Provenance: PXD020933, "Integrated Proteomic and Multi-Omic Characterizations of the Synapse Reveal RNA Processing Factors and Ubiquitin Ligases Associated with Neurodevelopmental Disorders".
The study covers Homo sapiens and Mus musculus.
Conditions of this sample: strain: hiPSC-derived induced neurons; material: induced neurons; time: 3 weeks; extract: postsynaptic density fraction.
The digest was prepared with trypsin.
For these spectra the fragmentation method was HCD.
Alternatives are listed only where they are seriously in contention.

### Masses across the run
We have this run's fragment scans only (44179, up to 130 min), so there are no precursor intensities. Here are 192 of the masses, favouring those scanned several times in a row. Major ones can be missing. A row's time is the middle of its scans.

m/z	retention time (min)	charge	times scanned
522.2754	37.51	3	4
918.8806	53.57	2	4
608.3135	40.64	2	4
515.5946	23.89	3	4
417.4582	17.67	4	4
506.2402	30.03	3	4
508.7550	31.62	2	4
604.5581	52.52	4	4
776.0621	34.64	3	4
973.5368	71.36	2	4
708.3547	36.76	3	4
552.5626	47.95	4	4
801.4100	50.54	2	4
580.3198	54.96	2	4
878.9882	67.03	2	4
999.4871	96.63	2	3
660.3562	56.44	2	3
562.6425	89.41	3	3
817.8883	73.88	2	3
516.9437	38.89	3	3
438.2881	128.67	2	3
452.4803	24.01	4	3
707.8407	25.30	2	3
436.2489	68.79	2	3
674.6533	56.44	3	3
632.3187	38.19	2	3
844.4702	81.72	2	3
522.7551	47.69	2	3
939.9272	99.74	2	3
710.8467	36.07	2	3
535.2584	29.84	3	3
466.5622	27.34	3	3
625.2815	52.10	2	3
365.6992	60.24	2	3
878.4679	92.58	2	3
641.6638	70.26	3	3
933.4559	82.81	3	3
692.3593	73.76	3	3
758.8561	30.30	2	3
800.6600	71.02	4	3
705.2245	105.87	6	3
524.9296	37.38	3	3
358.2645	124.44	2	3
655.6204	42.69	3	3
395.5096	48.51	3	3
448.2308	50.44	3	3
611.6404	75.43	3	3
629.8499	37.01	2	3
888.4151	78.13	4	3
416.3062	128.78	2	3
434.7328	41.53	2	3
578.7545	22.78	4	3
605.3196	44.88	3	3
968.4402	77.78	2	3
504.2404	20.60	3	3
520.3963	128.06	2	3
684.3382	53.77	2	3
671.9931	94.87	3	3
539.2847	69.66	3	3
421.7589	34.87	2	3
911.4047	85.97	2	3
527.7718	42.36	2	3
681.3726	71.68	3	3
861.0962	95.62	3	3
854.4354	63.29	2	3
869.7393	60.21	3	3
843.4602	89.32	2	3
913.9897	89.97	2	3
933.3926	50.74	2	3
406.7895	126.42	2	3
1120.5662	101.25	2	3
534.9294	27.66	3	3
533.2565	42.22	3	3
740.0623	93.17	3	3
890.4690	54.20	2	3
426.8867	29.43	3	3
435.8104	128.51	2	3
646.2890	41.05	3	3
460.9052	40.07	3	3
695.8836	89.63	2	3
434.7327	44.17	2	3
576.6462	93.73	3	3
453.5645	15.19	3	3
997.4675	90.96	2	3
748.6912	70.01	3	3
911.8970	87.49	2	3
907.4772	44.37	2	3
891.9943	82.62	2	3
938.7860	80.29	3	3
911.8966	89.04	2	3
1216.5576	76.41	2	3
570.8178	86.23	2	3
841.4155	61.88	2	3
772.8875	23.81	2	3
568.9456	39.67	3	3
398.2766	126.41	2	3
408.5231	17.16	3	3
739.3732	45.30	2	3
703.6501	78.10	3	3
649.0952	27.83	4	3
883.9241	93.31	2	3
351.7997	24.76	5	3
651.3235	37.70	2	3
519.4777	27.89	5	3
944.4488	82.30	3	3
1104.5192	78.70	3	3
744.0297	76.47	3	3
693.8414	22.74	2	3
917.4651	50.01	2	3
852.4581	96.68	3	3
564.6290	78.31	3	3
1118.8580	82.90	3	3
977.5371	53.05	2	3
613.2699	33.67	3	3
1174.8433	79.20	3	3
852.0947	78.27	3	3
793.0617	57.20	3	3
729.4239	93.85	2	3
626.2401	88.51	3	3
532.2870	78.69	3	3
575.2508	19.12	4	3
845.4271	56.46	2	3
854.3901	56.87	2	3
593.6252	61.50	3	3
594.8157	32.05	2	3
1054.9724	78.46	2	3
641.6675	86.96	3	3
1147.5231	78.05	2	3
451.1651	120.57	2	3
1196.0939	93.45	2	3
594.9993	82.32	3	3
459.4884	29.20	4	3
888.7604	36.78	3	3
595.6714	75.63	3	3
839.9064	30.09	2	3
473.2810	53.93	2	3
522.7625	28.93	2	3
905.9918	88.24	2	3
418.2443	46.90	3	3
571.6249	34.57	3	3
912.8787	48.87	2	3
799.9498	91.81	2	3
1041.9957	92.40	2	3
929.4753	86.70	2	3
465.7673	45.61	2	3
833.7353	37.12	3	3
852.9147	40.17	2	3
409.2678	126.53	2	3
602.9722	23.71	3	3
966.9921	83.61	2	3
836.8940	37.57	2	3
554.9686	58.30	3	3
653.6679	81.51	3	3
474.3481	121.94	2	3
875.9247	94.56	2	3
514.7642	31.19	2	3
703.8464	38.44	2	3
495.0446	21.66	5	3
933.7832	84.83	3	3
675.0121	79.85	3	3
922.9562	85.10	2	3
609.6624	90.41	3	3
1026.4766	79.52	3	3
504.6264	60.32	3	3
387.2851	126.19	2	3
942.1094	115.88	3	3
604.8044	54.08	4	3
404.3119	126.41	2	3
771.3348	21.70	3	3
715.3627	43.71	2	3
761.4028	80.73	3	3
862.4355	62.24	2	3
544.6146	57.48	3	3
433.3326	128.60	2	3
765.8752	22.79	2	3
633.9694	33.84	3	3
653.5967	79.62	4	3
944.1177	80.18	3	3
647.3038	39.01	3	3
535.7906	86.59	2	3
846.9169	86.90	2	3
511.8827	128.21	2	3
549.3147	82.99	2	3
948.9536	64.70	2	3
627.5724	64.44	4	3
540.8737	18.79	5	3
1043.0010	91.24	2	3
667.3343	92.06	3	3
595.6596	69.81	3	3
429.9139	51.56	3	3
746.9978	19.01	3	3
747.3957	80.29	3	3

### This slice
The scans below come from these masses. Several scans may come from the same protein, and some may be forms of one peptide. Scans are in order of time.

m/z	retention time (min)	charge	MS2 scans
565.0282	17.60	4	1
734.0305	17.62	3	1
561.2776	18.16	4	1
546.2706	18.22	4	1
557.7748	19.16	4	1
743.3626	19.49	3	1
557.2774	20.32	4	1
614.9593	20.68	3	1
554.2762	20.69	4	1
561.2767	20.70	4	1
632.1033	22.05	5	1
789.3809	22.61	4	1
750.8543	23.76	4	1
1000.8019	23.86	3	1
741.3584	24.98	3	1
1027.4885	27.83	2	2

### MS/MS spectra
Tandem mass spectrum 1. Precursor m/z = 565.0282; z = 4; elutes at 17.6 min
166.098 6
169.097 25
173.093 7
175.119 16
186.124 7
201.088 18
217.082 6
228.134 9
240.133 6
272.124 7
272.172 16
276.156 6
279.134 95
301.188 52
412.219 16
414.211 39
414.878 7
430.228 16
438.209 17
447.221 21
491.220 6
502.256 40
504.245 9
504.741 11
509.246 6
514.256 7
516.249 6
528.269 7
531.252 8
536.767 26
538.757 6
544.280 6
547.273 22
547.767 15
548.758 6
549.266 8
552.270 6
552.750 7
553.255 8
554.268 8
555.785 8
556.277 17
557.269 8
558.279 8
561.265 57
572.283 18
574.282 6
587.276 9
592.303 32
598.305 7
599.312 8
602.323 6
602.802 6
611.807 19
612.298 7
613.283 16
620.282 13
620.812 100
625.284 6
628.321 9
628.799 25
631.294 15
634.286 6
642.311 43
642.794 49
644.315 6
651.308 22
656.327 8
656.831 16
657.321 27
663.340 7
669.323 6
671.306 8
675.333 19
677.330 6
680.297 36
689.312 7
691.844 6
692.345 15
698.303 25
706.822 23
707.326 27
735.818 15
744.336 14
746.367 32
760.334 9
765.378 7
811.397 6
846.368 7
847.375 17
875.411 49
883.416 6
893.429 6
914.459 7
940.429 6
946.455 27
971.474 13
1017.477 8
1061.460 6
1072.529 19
Match: KGEGTTTAEAAPATGSK(cam)PDEPGK
Confidence: 0.75
Peak identities:
ion	m/z
y3	301.188
y4	430.228
y6	642.311
y7++	414.211
y8	914.459
y9	971.474
y10	1072.529
y10++	536.767
y11++	572.283
y12++	620.812
y13++	656.327
y14++	691.844
y16+++	528.269
b2	186.124
b6	574.282
b7	675.333
b8	746.367
b9	875.411
b9++	438.209
b10	946.455
b11	1017.477
b11++	509.246
y4-H2O	412.219
y6-NH3	625.284
y12-H2O++	611.807
y12-NH3++	612.298
b2-NH3	169.097
b6-H2O	556.277
b6-NH3++	279.134
b7-H2O	657.321
b12-H2O++	548.758
b12-NH3++	549.266
b16-NH3++	707.326
internal TA	173.093
internal AE	201.088
internal AAP	240.133
internal AEA	272.124
internal PATGSK(cam)	599.312

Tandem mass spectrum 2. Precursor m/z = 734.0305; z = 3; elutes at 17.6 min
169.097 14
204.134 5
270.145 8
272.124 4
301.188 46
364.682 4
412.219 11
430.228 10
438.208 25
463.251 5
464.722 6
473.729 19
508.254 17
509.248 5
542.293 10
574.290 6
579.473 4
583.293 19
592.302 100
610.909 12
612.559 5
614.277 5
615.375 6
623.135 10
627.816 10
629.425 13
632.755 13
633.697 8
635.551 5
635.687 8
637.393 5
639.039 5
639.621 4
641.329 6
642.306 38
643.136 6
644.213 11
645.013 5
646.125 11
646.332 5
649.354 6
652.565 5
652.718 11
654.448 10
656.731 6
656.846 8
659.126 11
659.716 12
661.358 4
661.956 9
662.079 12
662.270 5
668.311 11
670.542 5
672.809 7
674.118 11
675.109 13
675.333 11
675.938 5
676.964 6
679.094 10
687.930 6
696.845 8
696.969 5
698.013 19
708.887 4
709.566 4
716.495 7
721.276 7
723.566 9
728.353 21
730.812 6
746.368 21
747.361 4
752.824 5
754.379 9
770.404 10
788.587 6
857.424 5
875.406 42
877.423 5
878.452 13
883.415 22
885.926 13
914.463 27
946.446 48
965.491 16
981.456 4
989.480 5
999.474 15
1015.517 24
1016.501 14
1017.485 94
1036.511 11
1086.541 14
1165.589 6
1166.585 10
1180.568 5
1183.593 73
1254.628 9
Match: KGEGTTTAEAAPATGSKPDEPGK
Confidence: 0.99
Peak identities:
ion	m/z
y2	204.134
y3	301.188
y4	430.228
y6	642.306
y7	770.404
y8	857.424
y9	914.463
y10	1015.517
y10++	508.254
y11	1086.541
y12	1183.593
y12++	592.302
y13	1254.628
y13++	627.816
y22++	1036.511
b6	574.290
b7	675.333
b8	746.368
b9	875.406
b9++	438.208
b10	946.446
b10++	473.729
b11	1017.485
b11++	509.248
b19++	885.926
y4-H2O	412.219
y12-H2O	1165.589
y12-NH3	1166.585
y12-H2O++	583.293
y16-H2O++	754.379
b2-NH3	169.097
b8-H2O++	364.682
b10-H2O++	464.722
b11-H2O	999.474
b19-NH3++	877.423
precursor-NH3+++	728.353
internal PAT	270.145
internal AEA	272.124
internal PATGSK	542.293

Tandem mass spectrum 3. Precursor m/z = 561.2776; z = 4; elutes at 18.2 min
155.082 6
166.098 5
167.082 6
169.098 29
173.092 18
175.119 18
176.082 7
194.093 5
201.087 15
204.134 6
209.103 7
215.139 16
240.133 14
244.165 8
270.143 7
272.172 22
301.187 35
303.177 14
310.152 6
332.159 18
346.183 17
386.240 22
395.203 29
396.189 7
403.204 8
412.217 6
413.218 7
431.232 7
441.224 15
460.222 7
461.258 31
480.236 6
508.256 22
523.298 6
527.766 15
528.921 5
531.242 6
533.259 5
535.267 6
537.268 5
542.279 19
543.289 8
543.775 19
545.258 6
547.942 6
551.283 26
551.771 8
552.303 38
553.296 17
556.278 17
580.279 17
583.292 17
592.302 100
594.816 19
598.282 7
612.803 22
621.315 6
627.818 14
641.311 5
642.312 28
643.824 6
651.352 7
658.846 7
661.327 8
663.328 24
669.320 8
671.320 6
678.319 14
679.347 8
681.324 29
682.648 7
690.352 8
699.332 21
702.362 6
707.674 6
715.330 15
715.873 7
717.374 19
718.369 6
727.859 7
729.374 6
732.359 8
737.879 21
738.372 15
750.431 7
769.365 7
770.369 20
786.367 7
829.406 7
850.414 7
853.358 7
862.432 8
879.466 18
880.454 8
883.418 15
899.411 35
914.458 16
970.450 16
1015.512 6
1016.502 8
Compared with scan 2, the neutral mass is about 42.01 Da heavier. Recurring here: scan 2's y2, y3, y6, y9, y10, y10++, y12++ and y13++.
Match: (ac)-KGEGTTTAEAAPATGSKPDEPGK
Confidence: 0.60
Peak identities:
ion	m/z
y2	204.134
y3	301.187
y5	545.258
y6	642.312
y9	914.458
y10	1015.512
y10++	508.256
y11++	543.775
y12++	592.302
y12+++	395.203
y13++	627.818
y15++	727.859
b22+++	699.332
y4-H2O	412.217
y11-NH3++	535.267
y12-H2O++	583.292
b4-H2O	396.189
b6-H2O	598.282
b8-H2O	770.369
b9-H2O	899.411
b10-H2O	970.450
internal AAP	240.133
internal PAT	270.143

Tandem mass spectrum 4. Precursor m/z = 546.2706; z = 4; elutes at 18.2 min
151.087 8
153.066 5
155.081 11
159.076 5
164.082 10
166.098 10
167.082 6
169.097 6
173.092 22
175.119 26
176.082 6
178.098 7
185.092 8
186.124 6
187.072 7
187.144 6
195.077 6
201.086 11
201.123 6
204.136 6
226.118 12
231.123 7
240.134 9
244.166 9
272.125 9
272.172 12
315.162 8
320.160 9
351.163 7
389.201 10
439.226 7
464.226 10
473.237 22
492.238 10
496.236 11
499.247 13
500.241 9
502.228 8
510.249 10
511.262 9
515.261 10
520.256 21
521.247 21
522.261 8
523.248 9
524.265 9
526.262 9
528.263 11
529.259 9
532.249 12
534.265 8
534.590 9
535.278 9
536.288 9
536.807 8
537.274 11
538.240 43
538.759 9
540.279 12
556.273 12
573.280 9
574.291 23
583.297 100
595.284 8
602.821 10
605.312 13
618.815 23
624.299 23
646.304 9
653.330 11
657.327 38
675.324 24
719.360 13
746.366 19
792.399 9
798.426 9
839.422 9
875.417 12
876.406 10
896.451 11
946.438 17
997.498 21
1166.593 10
Against scan 2, this peptide measures about 18.02 Da lighter. Shared peaks include that scan's b6, b7, b8, b9, b10 and y2. Shifted by that mass, divided by the ion's charge: scan 2's y6 to 624.299, y8 to 839.422, y9 to 896.451, y10 to 997.498, y10++ to 499.247.
Match: KGEGTTTAEAAPATGSKPD(-h2o)EPGK
Confidence: 0.55
Other possibilities: KGEGTTTAEAAPATGSKPDE(-h2o)PGK, 0.30
The fragments leave the site open.
Peak identities for the first candidate:
ion	m/z
y2	204.136
y6	624.299
y8	839.422
y9	896.451
y10	997.498
y10++	499.247
y12++	583.297
y12+++	389.201
y13++	618.815
b2	186.124
b3	315.162
b5	473.237
b6	574.291
b7	675.324
b8	746.366
b9	875.417
b10	946.438
b17+++	520.256
y11-NH3++	526.262
b2-NH3	169.097
b6-H2O	556.273
b7-H2O	657.327
b11-H2O++	500.241
internal PG	155.081
internal GT	159.076
internal PD(-h2o)-CO	167.082
internal TA	173.092
internal GE	187.072
internal PD(-h2o)	195.077
internal AE	201.086
internal AAP	240.134
internal AEA	272.125

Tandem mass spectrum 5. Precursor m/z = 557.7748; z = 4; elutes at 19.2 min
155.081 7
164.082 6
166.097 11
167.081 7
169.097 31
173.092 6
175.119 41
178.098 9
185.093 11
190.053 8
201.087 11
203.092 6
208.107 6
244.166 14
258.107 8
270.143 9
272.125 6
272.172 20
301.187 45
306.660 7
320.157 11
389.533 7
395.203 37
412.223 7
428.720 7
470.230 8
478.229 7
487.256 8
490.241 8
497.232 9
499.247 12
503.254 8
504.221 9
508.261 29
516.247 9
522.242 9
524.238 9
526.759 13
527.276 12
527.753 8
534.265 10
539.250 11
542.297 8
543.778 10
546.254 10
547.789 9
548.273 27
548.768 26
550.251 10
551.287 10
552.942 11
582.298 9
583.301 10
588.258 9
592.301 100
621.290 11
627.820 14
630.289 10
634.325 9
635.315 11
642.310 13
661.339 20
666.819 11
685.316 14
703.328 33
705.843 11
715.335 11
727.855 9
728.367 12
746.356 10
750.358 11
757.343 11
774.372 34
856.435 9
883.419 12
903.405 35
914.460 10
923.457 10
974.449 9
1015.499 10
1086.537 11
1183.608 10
Match: (fo)-KGEGTTTAEAAPATGSKPDEPGK
Confidence: 0.10
Other possibilities: KGEGTTT(fo)AEAAPATGSKPDEPGK, 0.10; KGEGT(fo)TTAEAAPATGSKPDEPGK, 0.05; KGEGTT(fo)TAEAAPATGSKPDEPGK, 0.05
The fragments leave the site open.
Peak identities for the first candidate:
ion	m/z
y3	301.187
y6	642.310
y9	914.460
y10	1015.499
y10++	508.261
y11	1086.537
y11++	543.778
y12	1183.608
y12++	592.301
y12+++	395.203
y13++	627.820
y15++	727.855
b7	703.328
b8	774.372
b9	903.405
b10	974.449
y4-H2O	412.223
y10-H2O++	499.247
y12-H2O++	583.301
b7-H2O	685.316
b8-NH3	757.343
internal PG	155.081
internal AP	169.097
internal TA	173.092
internal AE	201.087
internal PAT	270.143
internal AEA	272.125
internal PATGSK	542.297

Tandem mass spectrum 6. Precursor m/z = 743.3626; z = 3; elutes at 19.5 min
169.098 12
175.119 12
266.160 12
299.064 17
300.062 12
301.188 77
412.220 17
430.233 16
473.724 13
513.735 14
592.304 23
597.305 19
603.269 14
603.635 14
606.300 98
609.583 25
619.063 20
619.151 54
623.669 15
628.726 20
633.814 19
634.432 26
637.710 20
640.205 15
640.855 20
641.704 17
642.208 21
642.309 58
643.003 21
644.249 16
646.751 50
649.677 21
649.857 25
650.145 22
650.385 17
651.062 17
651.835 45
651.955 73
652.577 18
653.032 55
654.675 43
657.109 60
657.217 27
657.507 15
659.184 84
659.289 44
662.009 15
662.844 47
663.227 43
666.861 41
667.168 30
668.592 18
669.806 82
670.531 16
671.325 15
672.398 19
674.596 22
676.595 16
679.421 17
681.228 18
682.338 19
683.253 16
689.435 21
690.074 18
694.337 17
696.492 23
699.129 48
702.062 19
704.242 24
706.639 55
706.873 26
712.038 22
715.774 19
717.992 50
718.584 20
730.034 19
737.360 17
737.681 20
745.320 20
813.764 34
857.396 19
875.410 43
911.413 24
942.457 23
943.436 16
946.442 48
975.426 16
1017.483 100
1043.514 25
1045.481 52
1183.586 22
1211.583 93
Match: KGEGTTTAEAAPATGSK(fo)PDEPGK
Confidence: 0.30
Other possibilities: KGEGTTTAEAAPATGS(fo)KPDEPGK, 0.10
The fragments leave the site open.
Peak identities for the first candidate:
ion	m/z
y3	301.188
y4	430.233
y6	642.309
y9	942.457
y10	1043.514
y12	1211.583
y12++	606.300
b9	875.410
b10	946.442
b10++	473.724
b11	1017.483
y4-H2O	412.220
y10-NH3++	513.735
y12-H2O++	597.305
b2-NH3	169.098
b9-H2O	857.396
precursor-H2O+++	737.360
precursor-NH3+++	737.681

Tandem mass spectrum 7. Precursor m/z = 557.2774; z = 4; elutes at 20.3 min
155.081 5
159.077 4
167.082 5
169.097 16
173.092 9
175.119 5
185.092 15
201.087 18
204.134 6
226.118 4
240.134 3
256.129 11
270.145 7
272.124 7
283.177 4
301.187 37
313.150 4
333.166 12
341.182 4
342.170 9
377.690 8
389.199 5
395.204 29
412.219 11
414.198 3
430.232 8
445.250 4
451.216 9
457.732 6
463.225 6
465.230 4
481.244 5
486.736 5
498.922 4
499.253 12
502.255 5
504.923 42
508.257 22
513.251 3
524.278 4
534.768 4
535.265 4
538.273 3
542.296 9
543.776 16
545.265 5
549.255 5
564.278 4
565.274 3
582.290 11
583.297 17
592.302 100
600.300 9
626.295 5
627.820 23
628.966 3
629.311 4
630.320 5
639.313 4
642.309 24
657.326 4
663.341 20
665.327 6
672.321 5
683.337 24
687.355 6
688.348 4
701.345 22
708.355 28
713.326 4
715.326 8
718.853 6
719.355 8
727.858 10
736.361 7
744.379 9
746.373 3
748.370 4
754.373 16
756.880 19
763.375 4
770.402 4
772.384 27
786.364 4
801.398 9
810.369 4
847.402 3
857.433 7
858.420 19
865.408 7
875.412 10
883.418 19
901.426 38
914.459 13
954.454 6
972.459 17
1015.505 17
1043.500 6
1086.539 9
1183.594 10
Relative to scan 2, the neutral mass is about 26.01 Da heavier. Shared peaks include scan 2's y8, y9, y10, y10++, y11, y12, y12++ and y13++. Shifted by that mass, divided by the ion's charge: that scan's b6 to 600.300, b7 to 701.345, b8 to 772.384, b9 to 901.426, b9++ to 451.216.
Match: (+26)-KGEGTTTAEAAPATGSKPDEPGK
Confidence: 0.65
Peak identities:
ion	m/z
y2	204.134
y3	301.187
y4	430.232
y6	642.309
y7	770.402
y8	857.433
y9	914.459
y9++	457.732
y10	1015.505
y10++	508.257
y11	1086.539
y11++	543.776
y12	1183.594
y12++	592.302
y12+++	395.204
y13++	627.820
y14++	663.341
y15++	727.858
y16++	763.375
y20+++	629.311
y21+++	672.321
b3	341.182
b5	499.253
b6	600.300
b7	701.345
b8	772.384
b9	901.426
b9++	451.216
b10	972.459
b10++	486.736
b11	1043.500
y3-H2O	283.177
y4-H2O	412.219
y11-H2O++	534.768
y11-NH3++	535.265
y12-H2O++	583.297
y15-H2O++	718.853
y15-NH3++	719.355
b5-H2O	481.244
b6-H2O	582.290
b7-H2O	683.337
b7-H2O++	342.170
b8-H2O	754.373
b8-H2O++	377.690
b9-H2O	883.418
b10-H2O	954.454
b11-H2O++	513.251
internal PG	155.081
internal GT	159.077
internal AP	169.097
internal TA	173.092
internal AE	201.087
internal AAP	240.134
internal PAT	270.145
internal AEA	272.124
internal PATGS	414.198
internal PATGSK	542.296

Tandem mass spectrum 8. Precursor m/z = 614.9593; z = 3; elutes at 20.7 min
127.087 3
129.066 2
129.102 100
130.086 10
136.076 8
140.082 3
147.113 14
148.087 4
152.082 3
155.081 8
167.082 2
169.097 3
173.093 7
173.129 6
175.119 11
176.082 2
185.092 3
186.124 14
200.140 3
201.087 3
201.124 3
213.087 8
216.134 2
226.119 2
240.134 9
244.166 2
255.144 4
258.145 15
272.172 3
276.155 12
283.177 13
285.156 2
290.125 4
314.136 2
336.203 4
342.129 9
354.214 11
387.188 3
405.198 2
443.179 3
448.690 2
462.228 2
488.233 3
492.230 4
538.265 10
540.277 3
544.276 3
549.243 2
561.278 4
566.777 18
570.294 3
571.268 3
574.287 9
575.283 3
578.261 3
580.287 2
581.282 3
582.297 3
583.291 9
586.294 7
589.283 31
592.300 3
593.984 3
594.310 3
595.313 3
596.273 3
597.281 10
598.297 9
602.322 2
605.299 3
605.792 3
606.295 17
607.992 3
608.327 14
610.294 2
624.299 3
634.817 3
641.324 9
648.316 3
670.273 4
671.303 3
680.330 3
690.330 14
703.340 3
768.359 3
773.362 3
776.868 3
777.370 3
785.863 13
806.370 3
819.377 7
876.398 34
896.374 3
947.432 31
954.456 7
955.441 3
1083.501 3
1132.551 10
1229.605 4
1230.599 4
Match: GSKPDEPGKAGETPSEEK
Confidence: 0.99
Peak identities:
ion	m/z
y1	147.113
y2	276.155
y3	405.198
y4	492.230
y5	589.283
y6	690.330
y7	819.377
y8	876.398
y9	947.432
y10++	538.265
y11	1132.551
y11++	566.777
y12	1229.605
y15++	785.863
b8	768.359
y1-H2O	129.102
y1-NH3	130.086
y2-H2O	258.145
y3-H2O	387.188
y5-H2O	571.268
y12-H2O++	606.295
y13-NH3++	671.303
y15-H2O++	776.868
b3-H2O	255.144
b6-H2O	596.273
internal PGK	283.177
internal PSE	314.136
internal PDE	342.129
internal PGKA	354.214
internal PSEE	443.179
internal PGKAGE	540.277
internal PDEPGK	624.299
y15-H2O++ isotope	777.370
y12 isotope	1230.599

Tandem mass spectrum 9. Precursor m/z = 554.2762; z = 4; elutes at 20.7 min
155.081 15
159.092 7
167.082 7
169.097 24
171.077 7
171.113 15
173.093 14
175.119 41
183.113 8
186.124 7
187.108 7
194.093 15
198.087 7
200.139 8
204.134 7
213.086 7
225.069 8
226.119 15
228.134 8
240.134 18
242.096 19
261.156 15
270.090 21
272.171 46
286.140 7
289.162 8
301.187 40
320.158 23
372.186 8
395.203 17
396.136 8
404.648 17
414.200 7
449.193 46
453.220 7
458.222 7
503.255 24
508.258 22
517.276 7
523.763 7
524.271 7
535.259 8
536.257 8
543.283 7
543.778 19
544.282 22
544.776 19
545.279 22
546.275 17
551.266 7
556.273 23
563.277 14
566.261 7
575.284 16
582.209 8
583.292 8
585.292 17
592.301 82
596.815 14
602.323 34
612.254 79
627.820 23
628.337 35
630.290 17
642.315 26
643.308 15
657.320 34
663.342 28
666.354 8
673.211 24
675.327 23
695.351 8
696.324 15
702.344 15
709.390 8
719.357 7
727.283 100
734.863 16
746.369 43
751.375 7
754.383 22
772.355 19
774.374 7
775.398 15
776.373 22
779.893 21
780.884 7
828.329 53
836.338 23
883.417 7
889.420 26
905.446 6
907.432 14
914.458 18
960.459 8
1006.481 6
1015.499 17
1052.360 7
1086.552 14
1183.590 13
Compared with scan 2, the neutral mass is about 14.01 Da heavier. The peaks in common include scan 2's y6, y9, y10, y10++, y11, y12, y12++ and y13++. Moved by the same mass: scan 2's b9 to 889.420, b10 to 960.459.
Match: KGEGTTTAE(me)AAPATGSKPDEPGK
Confidence: 0.90
Peak identities:
ion	m/z
y2	204.134
y3	301.187
y6	642.315
y9	914.458
y10	1015.499
y10++	508.258
y11	1086.552
y11++	543.778
y12	1183.590
y12++	592.301
y12+++	395.203
y13++	627.820
y14++	663.342
y15++	734.863
b2	186.124
b4	372.186
b7	675.327
b8	746.369
b9	889.420
b10	960.459
y2-NH3	187.108
y11-NH3++	535.259
y12-H2O++	583.292
y21-NH3++	1006.481
b2-NH3	169.097
b6-H2O	556.273
b7-H2O	657.320
internal AAP	240.134
internal AE(me)A	286.140
internal PATGS	414.200
y11++ isotope	544.282

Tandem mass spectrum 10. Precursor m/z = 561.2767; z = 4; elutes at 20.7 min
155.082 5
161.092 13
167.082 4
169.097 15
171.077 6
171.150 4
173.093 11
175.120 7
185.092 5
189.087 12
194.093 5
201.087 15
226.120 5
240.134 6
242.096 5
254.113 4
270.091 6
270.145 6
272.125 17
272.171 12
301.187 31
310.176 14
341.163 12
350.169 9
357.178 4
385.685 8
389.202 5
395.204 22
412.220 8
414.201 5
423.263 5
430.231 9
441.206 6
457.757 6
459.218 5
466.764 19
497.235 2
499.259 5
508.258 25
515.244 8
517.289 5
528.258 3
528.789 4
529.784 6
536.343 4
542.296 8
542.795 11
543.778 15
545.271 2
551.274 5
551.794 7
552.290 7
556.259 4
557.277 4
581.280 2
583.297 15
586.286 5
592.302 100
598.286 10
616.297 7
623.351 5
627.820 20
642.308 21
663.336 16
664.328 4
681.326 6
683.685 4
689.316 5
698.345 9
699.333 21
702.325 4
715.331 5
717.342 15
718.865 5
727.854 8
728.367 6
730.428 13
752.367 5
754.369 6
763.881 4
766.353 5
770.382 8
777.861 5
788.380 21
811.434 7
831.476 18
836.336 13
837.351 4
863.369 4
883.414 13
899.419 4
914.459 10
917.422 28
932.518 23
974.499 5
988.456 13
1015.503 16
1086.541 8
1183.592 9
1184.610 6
Relative to scan 2, this peptide measures about 42.01 Da heavier. Shared peaks include scan 2's y6, y9, y10, y10++, y11, y12, y12++ and y13++. Moved by the same mass, divided by the ion's charge: scan 2's b6 to 616.297, b7 to 717.342, b8 to 788.380, b9 to 917.422, b9++ to 459.218.
Match: (ac)-KGEGTTTAEAAPATGSKPDEPGK
Confidence: 0.75
Peak identities:
ion	m/z
y3	301.187
y4	430.231
y6	642.308
y9	914.459
y10	1015.503
y10++	508.258
y11	1086.541
y11++	543.778
y12	1183.592
y12++	592.302
y12+++	395.204
y13++	627.820
y14++	663.336
y15++	727.854
b3	357.178
b4	414.201
b5	515.244
b6	616.297
b7	717.342
b8	788.380
b9	917.422
b9++	459.218
b10	988.456
b22+++	699.333
y4-H2O	412.220
y10-H2O++	499.259
y12-H2O++	583.297
y15-H2O++	718.865
y16-H2O++	754.369
b5-H2O	497.235
b6-H2O	598.286
b7-H2O++	350.169
b8-H2O	770.382
b8-H2O++	385.685
b9-H2O	899.419
internal PG	155.082
internal AP	169.097
internal TA	173.093
internal AE	201.087
internal AAP	240.134
internal AEA-H2O	254.113
internal PAT	270.145
internal AEA	272.125
internal PATGSK	542.296

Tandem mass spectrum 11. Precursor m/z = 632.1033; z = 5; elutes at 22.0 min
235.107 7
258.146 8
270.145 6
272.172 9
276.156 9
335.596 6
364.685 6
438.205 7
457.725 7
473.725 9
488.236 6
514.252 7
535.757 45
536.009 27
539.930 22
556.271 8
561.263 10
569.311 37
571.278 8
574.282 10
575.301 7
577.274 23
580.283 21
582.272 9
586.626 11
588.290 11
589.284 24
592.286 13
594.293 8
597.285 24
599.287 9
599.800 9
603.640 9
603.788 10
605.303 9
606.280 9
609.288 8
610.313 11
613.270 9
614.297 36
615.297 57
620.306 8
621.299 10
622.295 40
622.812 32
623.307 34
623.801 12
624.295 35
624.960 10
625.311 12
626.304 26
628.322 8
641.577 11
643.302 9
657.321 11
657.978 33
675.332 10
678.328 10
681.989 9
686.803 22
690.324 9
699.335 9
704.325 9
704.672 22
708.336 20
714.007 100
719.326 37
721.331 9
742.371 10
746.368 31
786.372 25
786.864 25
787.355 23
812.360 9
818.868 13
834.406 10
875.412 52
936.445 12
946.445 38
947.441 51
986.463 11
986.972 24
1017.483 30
Match: KGEGTTTAEAAPATGS(fo)KPDEPGKAGETPSEEK
Confidence: 0.25
Other possibilities: KGEGTTTAEAAPATGSK(fo)PDEPGKAGETPSEEK, 0.10; KGEGTTTAEAAPAT(fo)GSKPDEPGKAGETPSEEK, 0.05
The fragments leave the site open.
Peak identities for the first candidate:
ion	m/z
y2	276.156
y5	589.284
y6	690.324
y9	947.441
y12++	615.297
y18+++	624.295
y19++	986.463
y19+++	657.978
y21+++	714.007
b6	574.282
b7	675.332
b8	746.368
b9	875.412
b9++	438.205
b10	946.445
b10++	473.725
b11	1017.483
b20+++	643.302
y2-H2O	258.146
y5-H2O	571.278
b6-H2O	556.271
b7-H2O	657.321
b8-H2O++	364.685
b16-NH3++	721.331
internal PAT	270.145
y19++ isotope	986.972

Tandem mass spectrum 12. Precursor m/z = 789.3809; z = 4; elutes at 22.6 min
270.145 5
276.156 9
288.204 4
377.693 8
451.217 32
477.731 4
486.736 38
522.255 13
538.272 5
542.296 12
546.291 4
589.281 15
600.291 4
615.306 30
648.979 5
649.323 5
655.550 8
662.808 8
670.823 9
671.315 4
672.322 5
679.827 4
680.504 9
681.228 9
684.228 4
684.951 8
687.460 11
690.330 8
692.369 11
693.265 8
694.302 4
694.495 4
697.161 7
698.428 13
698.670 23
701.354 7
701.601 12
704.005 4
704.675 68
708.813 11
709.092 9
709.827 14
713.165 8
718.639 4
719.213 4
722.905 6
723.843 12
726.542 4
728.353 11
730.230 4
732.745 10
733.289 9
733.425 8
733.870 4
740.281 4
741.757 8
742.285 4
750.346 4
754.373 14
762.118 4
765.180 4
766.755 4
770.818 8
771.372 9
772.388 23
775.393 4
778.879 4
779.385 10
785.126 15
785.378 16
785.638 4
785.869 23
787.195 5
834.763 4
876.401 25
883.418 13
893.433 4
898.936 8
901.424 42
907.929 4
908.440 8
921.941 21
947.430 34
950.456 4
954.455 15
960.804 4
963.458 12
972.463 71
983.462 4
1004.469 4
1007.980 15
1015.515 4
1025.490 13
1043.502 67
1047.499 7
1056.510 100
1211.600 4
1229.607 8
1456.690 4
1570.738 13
Match: (+26)-KGEGTTTAEAAPATGSKPDEPGKAGETPSEEK
Confidence: 0.30
Peak identities:
ion	m/z
y2	276.156
y5	589.281
y6	690.330
y8	876.401
y9	947.430
y10++	538.272
y12	1229.607
y12++	615.306
y13++	679.827
y15	1570.738
y15++	785.869
y17++	893.433
y18++	921.941
y20++	1007.980
y20+++	672.322
y21++	1056.510
y21+++	704.675
y22+++	728.353
b6	600.291
b7	701.354
b8	772.388
b9	901.424
b9++	451.217
b10	972.463
b10++	486.736
b11	1043.502
b11++	522.255
b13	1211.600
b16	1456.690
b19++	898.936
b20++	963.458
b25+++	779.385
y13-H2O++	670.823
y13-NH3++	671.315
y21-H2O++	1047.499
b8-H2O	754.373
b8-H2O++	377.693
b9-H2O	883.418
b10-H2O	954.455
b10-H2O++	477.731
b11-H2O	1025.490
precursor-NH3++++	785.126
internal PAT	270.145
internal PATGSK	542.296
precursor-NH3++++ isotope	785.378

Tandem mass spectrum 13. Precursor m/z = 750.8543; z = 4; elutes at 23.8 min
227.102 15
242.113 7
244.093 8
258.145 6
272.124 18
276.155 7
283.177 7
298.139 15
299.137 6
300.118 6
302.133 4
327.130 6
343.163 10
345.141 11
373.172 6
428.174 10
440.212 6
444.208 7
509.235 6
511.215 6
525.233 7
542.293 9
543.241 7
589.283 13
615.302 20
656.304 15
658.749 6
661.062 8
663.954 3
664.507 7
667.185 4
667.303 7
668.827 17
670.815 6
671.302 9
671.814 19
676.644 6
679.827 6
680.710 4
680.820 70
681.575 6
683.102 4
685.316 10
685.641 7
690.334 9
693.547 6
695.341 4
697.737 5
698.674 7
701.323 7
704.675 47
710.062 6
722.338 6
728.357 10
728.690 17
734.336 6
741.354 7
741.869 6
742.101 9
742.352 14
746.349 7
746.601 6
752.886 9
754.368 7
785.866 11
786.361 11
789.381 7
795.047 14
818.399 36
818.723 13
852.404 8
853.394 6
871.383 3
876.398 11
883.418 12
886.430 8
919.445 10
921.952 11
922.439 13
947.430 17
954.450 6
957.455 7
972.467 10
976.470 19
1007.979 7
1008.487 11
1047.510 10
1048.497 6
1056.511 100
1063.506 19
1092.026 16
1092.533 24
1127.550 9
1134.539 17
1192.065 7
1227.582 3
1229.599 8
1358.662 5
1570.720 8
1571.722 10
Relative to scan 8, the neutral mass is about 1157.53 Da heavier. The peaks in common include scan 8's y2, y5, y6, y8, y9, y12 and y15++.
Match: GEGTTTAEAAPATGSKPDEPGKAGETPSEEK
Confidence: 0.99
Peak identities:
ion	m/z
y2	276.155
y5	589.283
y6	690.334
y8	876.398
y9	947.430
y12	1229.599
y12++	615.302
y13	1358.662
y13++	679.827
y15	1570.720
y15++	785.866
y18++	921.952
y19++	972.467
y20++	1007.979
y21++	1056.511
y21+++	704.675
y22++	1092.026
y22+++	728.357
y23++	1127.550
y24++	1192.065
y24+++	795.047
y25++	1227.582
y25+++	818.723
y26+++	852.404
b3	244.093
b4	345.141
b22+++	685.316
y2-H2O	258.145
y13-H2O++	670.815
y13-NH3++	671.302
y21-H2O++	1047.510
b4-H2O	327.130
b5-H2O	428.174
b10-H2O	871.383
b21-H2O++	954.450
precursor-H2O++++	746.349
precursor-NH3++++	746.601
internal EP	227.102
internal AEA	272.124
internal PGK	283.177
internal TAE	302.133
internal AEAA	343.163
internal TAEA	373.172
internal PATGSK	542.293
y22+++ isotope	728.690
y15++ isotope	786.361
y20++ isotope	1008.487
y22++ isotope	1092.533
y15 isotope	1571.722

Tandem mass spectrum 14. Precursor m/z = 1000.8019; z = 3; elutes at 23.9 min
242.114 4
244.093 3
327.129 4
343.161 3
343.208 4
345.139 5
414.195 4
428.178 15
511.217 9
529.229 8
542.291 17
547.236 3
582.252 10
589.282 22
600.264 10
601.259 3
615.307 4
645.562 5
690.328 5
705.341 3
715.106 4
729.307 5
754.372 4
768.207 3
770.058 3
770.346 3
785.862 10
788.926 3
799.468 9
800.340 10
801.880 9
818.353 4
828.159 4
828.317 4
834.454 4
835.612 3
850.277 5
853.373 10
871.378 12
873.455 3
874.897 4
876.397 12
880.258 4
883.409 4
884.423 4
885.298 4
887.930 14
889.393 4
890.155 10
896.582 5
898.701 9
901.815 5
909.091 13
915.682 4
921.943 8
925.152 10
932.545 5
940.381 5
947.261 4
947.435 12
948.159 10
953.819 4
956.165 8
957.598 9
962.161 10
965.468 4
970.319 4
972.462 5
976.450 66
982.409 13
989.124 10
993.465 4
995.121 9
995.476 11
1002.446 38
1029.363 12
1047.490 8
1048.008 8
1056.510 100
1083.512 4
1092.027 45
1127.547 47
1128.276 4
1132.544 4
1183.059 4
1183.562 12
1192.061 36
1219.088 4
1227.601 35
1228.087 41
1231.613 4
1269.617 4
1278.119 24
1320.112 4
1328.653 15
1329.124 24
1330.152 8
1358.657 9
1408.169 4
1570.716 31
The same neutral mass as scan 13, in a different charge state and at about the same time. Shared peaks include scan 13's y15++, y18++, y19++, y21++, y22++, y23++, y24++ and y25++.
Match: GEGTTTAEAAPATGSKPDEPGKAGETPSEEK
Confidence: 0.99
Peak identities:
ion	m/z
y5	589.282
y6	690.328
y8	876.397
y9	947.435
y11	1132.544
y12++	615.307
y13	1358.657
y15	1570.716
y15++	785.862
y18++	921.943
y19++	972.462
y21++	1056.510
y22++	1092.027
y23++	1127.547
y24++	1192.061
y25++	1227.601
y26++	1278.119
y27++	1328.653
b3	244.093
b4	345.139
b6	547.236
b9	818.353
b10	889.393
y17-H2O++	884.423
y21-H2O++	1047.490
y21-NH3++	1048.008
y22-NH3++	1083.512
y24-H2O++	1183.059
y24-NH3++	1183.562
y25-NH3++	1219.088
y26-NH3++	1269.617
y27-NH3++	1320.112
b4-H2O	327.129
b5-H2O	428.178
b6-H2O	529.229
b7-H2O	600.264
b8-H2O	729.307
b9-H2O	800.340
b10-H2O	871.378
precursor-NH3+++	995.121
internal AEAA	343.161
internal PATGS	414.195
internal PATGSK	542.291

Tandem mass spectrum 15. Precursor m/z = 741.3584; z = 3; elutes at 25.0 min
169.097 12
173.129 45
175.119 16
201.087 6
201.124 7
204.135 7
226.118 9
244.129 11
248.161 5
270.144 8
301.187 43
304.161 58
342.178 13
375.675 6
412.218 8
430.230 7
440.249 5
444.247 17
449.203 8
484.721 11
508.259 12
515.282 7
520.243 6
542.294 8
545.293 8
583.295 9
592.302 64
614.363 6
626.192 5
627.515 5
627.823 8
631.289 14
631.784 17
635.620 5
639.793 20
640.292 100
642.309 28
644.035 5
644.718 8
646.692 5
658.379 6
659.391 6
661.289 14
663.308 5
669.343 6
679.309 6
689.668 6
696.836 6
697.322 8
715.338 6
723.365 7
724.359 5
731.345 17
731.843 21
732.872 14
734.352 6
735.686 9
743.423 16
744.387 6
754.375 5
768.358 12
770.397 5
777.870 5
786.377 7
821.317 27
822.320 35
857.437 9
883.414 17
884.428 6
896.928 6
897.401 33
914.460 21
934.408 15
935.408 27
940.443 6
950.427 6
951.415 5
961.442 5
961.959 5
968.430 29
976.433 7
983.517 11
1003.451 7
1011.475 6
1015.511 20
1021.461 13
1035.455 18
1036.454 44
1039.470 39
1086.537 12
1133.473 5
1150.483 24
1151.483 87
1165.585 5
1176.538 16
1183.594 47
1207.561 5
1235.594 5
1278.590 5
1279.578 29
Against scan 2, the neutral mass is about 21.98 Da heavier. Recurring here: scan 2's y8, y9, y10, y10++, y11, y12, y12++ and y13++. Moved by the same mass, divided by the ion's charge: that scan's b7 to 697.322, b8 to 768.358, b9 to 897.401, b9++ to 449.203, b10 to 968.430.
Match: KGEGTTTAEAAPATGSKPDEPGK with a sodium ion in place of a proton (+21.982 Da); the site is not settled
Confidence: 0.90
Peak identities:
ion	m/z
y2	204.135
y3	301.187
y4	430.230
y6	642.309
y7	770.397
y8	857.437
y9	914.460
y10	1015.511
y10++	508.259
y11	1086.537
y12	1183.594
y12++	592.302
y13++	627.823
b7	697.322
b8	768.358
b9	897.401
b9++	449.203
b10	968.430
b10++	484.721
b11	1039.470
b11++	520.243
b13	1207.561
b19++	896.928
b20++	961.442
y4-H2O	412.218
y12-H2O	1165.585
y12-H2O++	583.295
y16-H2O++	754.375
b2-NH3	169.097
b7-H2O	679.309
b8-H2O++	375.675
b10-H2O	950.427
b10-NH3	951.415
b11-H2O	1021.461
a10	940.443
a11	1011.475
precursor-NH3+++	735.686
internal PAT	270.144
internal PATGSK	542.294

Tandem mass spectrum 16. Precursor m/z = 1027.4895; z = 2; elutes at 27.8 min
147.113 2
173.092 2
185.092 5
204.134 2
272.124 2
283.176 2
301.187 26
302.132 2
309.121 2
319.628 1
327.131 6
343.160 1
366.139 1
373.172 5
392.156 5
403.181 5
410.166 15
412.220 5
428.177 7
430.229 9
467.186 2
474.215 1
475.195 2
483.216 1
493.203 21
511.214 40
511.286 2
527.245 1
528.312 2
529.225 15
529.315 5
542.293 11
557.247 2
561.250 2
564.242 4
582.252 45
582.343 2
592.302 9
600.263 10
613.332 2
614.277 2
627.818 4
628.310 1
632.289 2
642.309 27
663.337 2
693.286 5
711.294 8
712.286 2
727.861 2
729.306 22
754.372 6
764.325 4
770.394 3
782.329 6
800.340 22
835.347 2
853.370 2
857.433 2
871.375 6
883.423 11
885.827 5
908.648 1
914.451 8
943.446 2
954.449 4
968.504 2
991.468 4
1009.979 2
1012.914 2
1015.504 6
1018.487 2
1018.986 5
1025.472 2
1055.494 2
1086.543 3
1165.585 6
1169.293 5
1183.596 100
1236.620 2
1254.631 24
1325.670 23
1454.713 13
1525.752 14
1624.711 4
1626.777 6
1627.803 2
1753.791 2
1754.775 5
Relative to scan 2, the neutral mass is about 146.11 Da lighter. The peaks in common include scan 2's y8, y9, y10, y11, y12, y12++, y13 and y13++. Shifted by that mass: that scan's b6 to 428.177 (b5 here), b7 to 529.225 (b6 here), b8 to 600.263 (b7 here), b9 to 729.306 (b8 here), b10 to 800.340 (b9 here).
Match: GE(-h2o)GTTTAEAAPATGSKPDEPGK
Confidence: 0.65
Other possibilities: GEGT(-h2o)TTAEAAPATGSKPDEPGK, 0.20
The fragments leave the site open.
Peak identities for the first candidate:
ion	m/z
y1	147.113
y2	204.134
y3	301.187
y4	430.229
y6	642.309
y8	857.433
y9	914.451
y10	1015.504
y11	1086.543
y12	1183.596
y12++	592.302
y13	1254.631
y13++	627.818
y14	1325.670
y14++	663.337
y15	1454.713
y15++	727.861
y16	1525.752
b4	327.131
b5	428.177
b6	529.225
b7	600.263
b8	729.306
b9	800.340
b10	871.375
b19	1753.791
y3-H2O	283.176
y4-H2O	412.220
y5-H2O	527.245
y12-H2O	1165.585
y13-H2O	1236.620
y16-H2O++	754.372
b4-H2O	309.121
b5-H2O	410.166
b6-H2O	511.214
b7-H2O	582.252
b8-H2O	711.294
b9-H2O	782.329
b10-H2O	853.370
precursor-H2O++	1018.487
internal TA	173.092
internal AEA	272.124
internal TAE	302.132
internal AEAA	343.160
internal TAEA	373.172
internal TTAE	403.181
internal PATGSK	542.293
precursor-H2O++ isotope	1018.986

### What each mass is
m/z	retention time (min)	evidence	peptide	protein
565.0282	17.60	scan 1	KGEGTTTAEAAPATGSK(cam)PDEPGK (uncertain)	GAP43, if the peptide is right
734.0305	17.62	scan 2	KGEGTTTAEAAPATGSKPDEPGK	GAP43
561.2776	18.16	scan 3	(ac)-KGEGTTTAEAAPATGSKPDEPGK (uncertain)	GAP43, if the peptide is right
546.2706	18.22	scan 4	KGEGTTTAEAAPATGSKPD(-h2o)EPGK (site uncertain)	GAP43
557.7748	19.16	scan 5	(fo)-KGEGTTTAEAAPATGSKPDEPGK (only a guess)	GAP43, if the peptide is right
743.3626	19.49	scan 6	KGEGTTTAEAAPATGSK(fo)PDEPGK (only a guess)	GAP43, if the peptide is right
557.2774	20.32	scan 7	(+26)-KGEGTTTAEAAPATGSKPDEPGK (uncertain)	GAP43, if the peptide is right
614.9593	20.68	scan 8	GSKPDEPGKAGETPSEEK	GAP43
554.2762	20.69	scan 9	KGEGTTTAE(me)AAPATGSKPDEPGK	GAP43
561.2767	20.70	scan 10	(ac)-KGEGTTTAEAAPATGSKPDEPGK (uncertain)	GAP43, if the peptide is right
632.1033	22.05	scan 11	KGEGTTTAEAAPATGS(fo)KPDEPGKAGETPSEEK (only a guess)	GAP43, if the peptide is right
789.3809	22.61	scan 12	(+26)-KGEGTTTAEAAPATGSKPDEPGKAGETPSEEK (only a guess)	GAP43, if the peptide is right
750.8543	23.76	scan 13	GEGTTTAEAAPATGSKPDEPGKAGETPSEEK	GAP43
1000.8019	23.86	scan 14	GEGTTTAEAAPATGSKPDEPGKAGETPSEEK	GAP43
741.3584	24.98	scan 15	KGEGTTTAEAAPATGSKPDEPGK plus a sodium ion in place of a proton (+21.982 Da), site not determined	GAP43
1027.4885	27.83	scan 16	GE(-h2o)GTTTAEAAPATGSKPDEPGK (site uncertain)	GAP43

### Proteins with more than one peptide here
- Scans 2, 4, 8, 9, 13, 14, 15 and 16: 4 peptides of Neuromodulin (GAP43, P17677). These scans cover residues 81-112 of its 238 residues. Scans 1, 3, 5, 6, 7, 10, 11 and 12 may belong here too.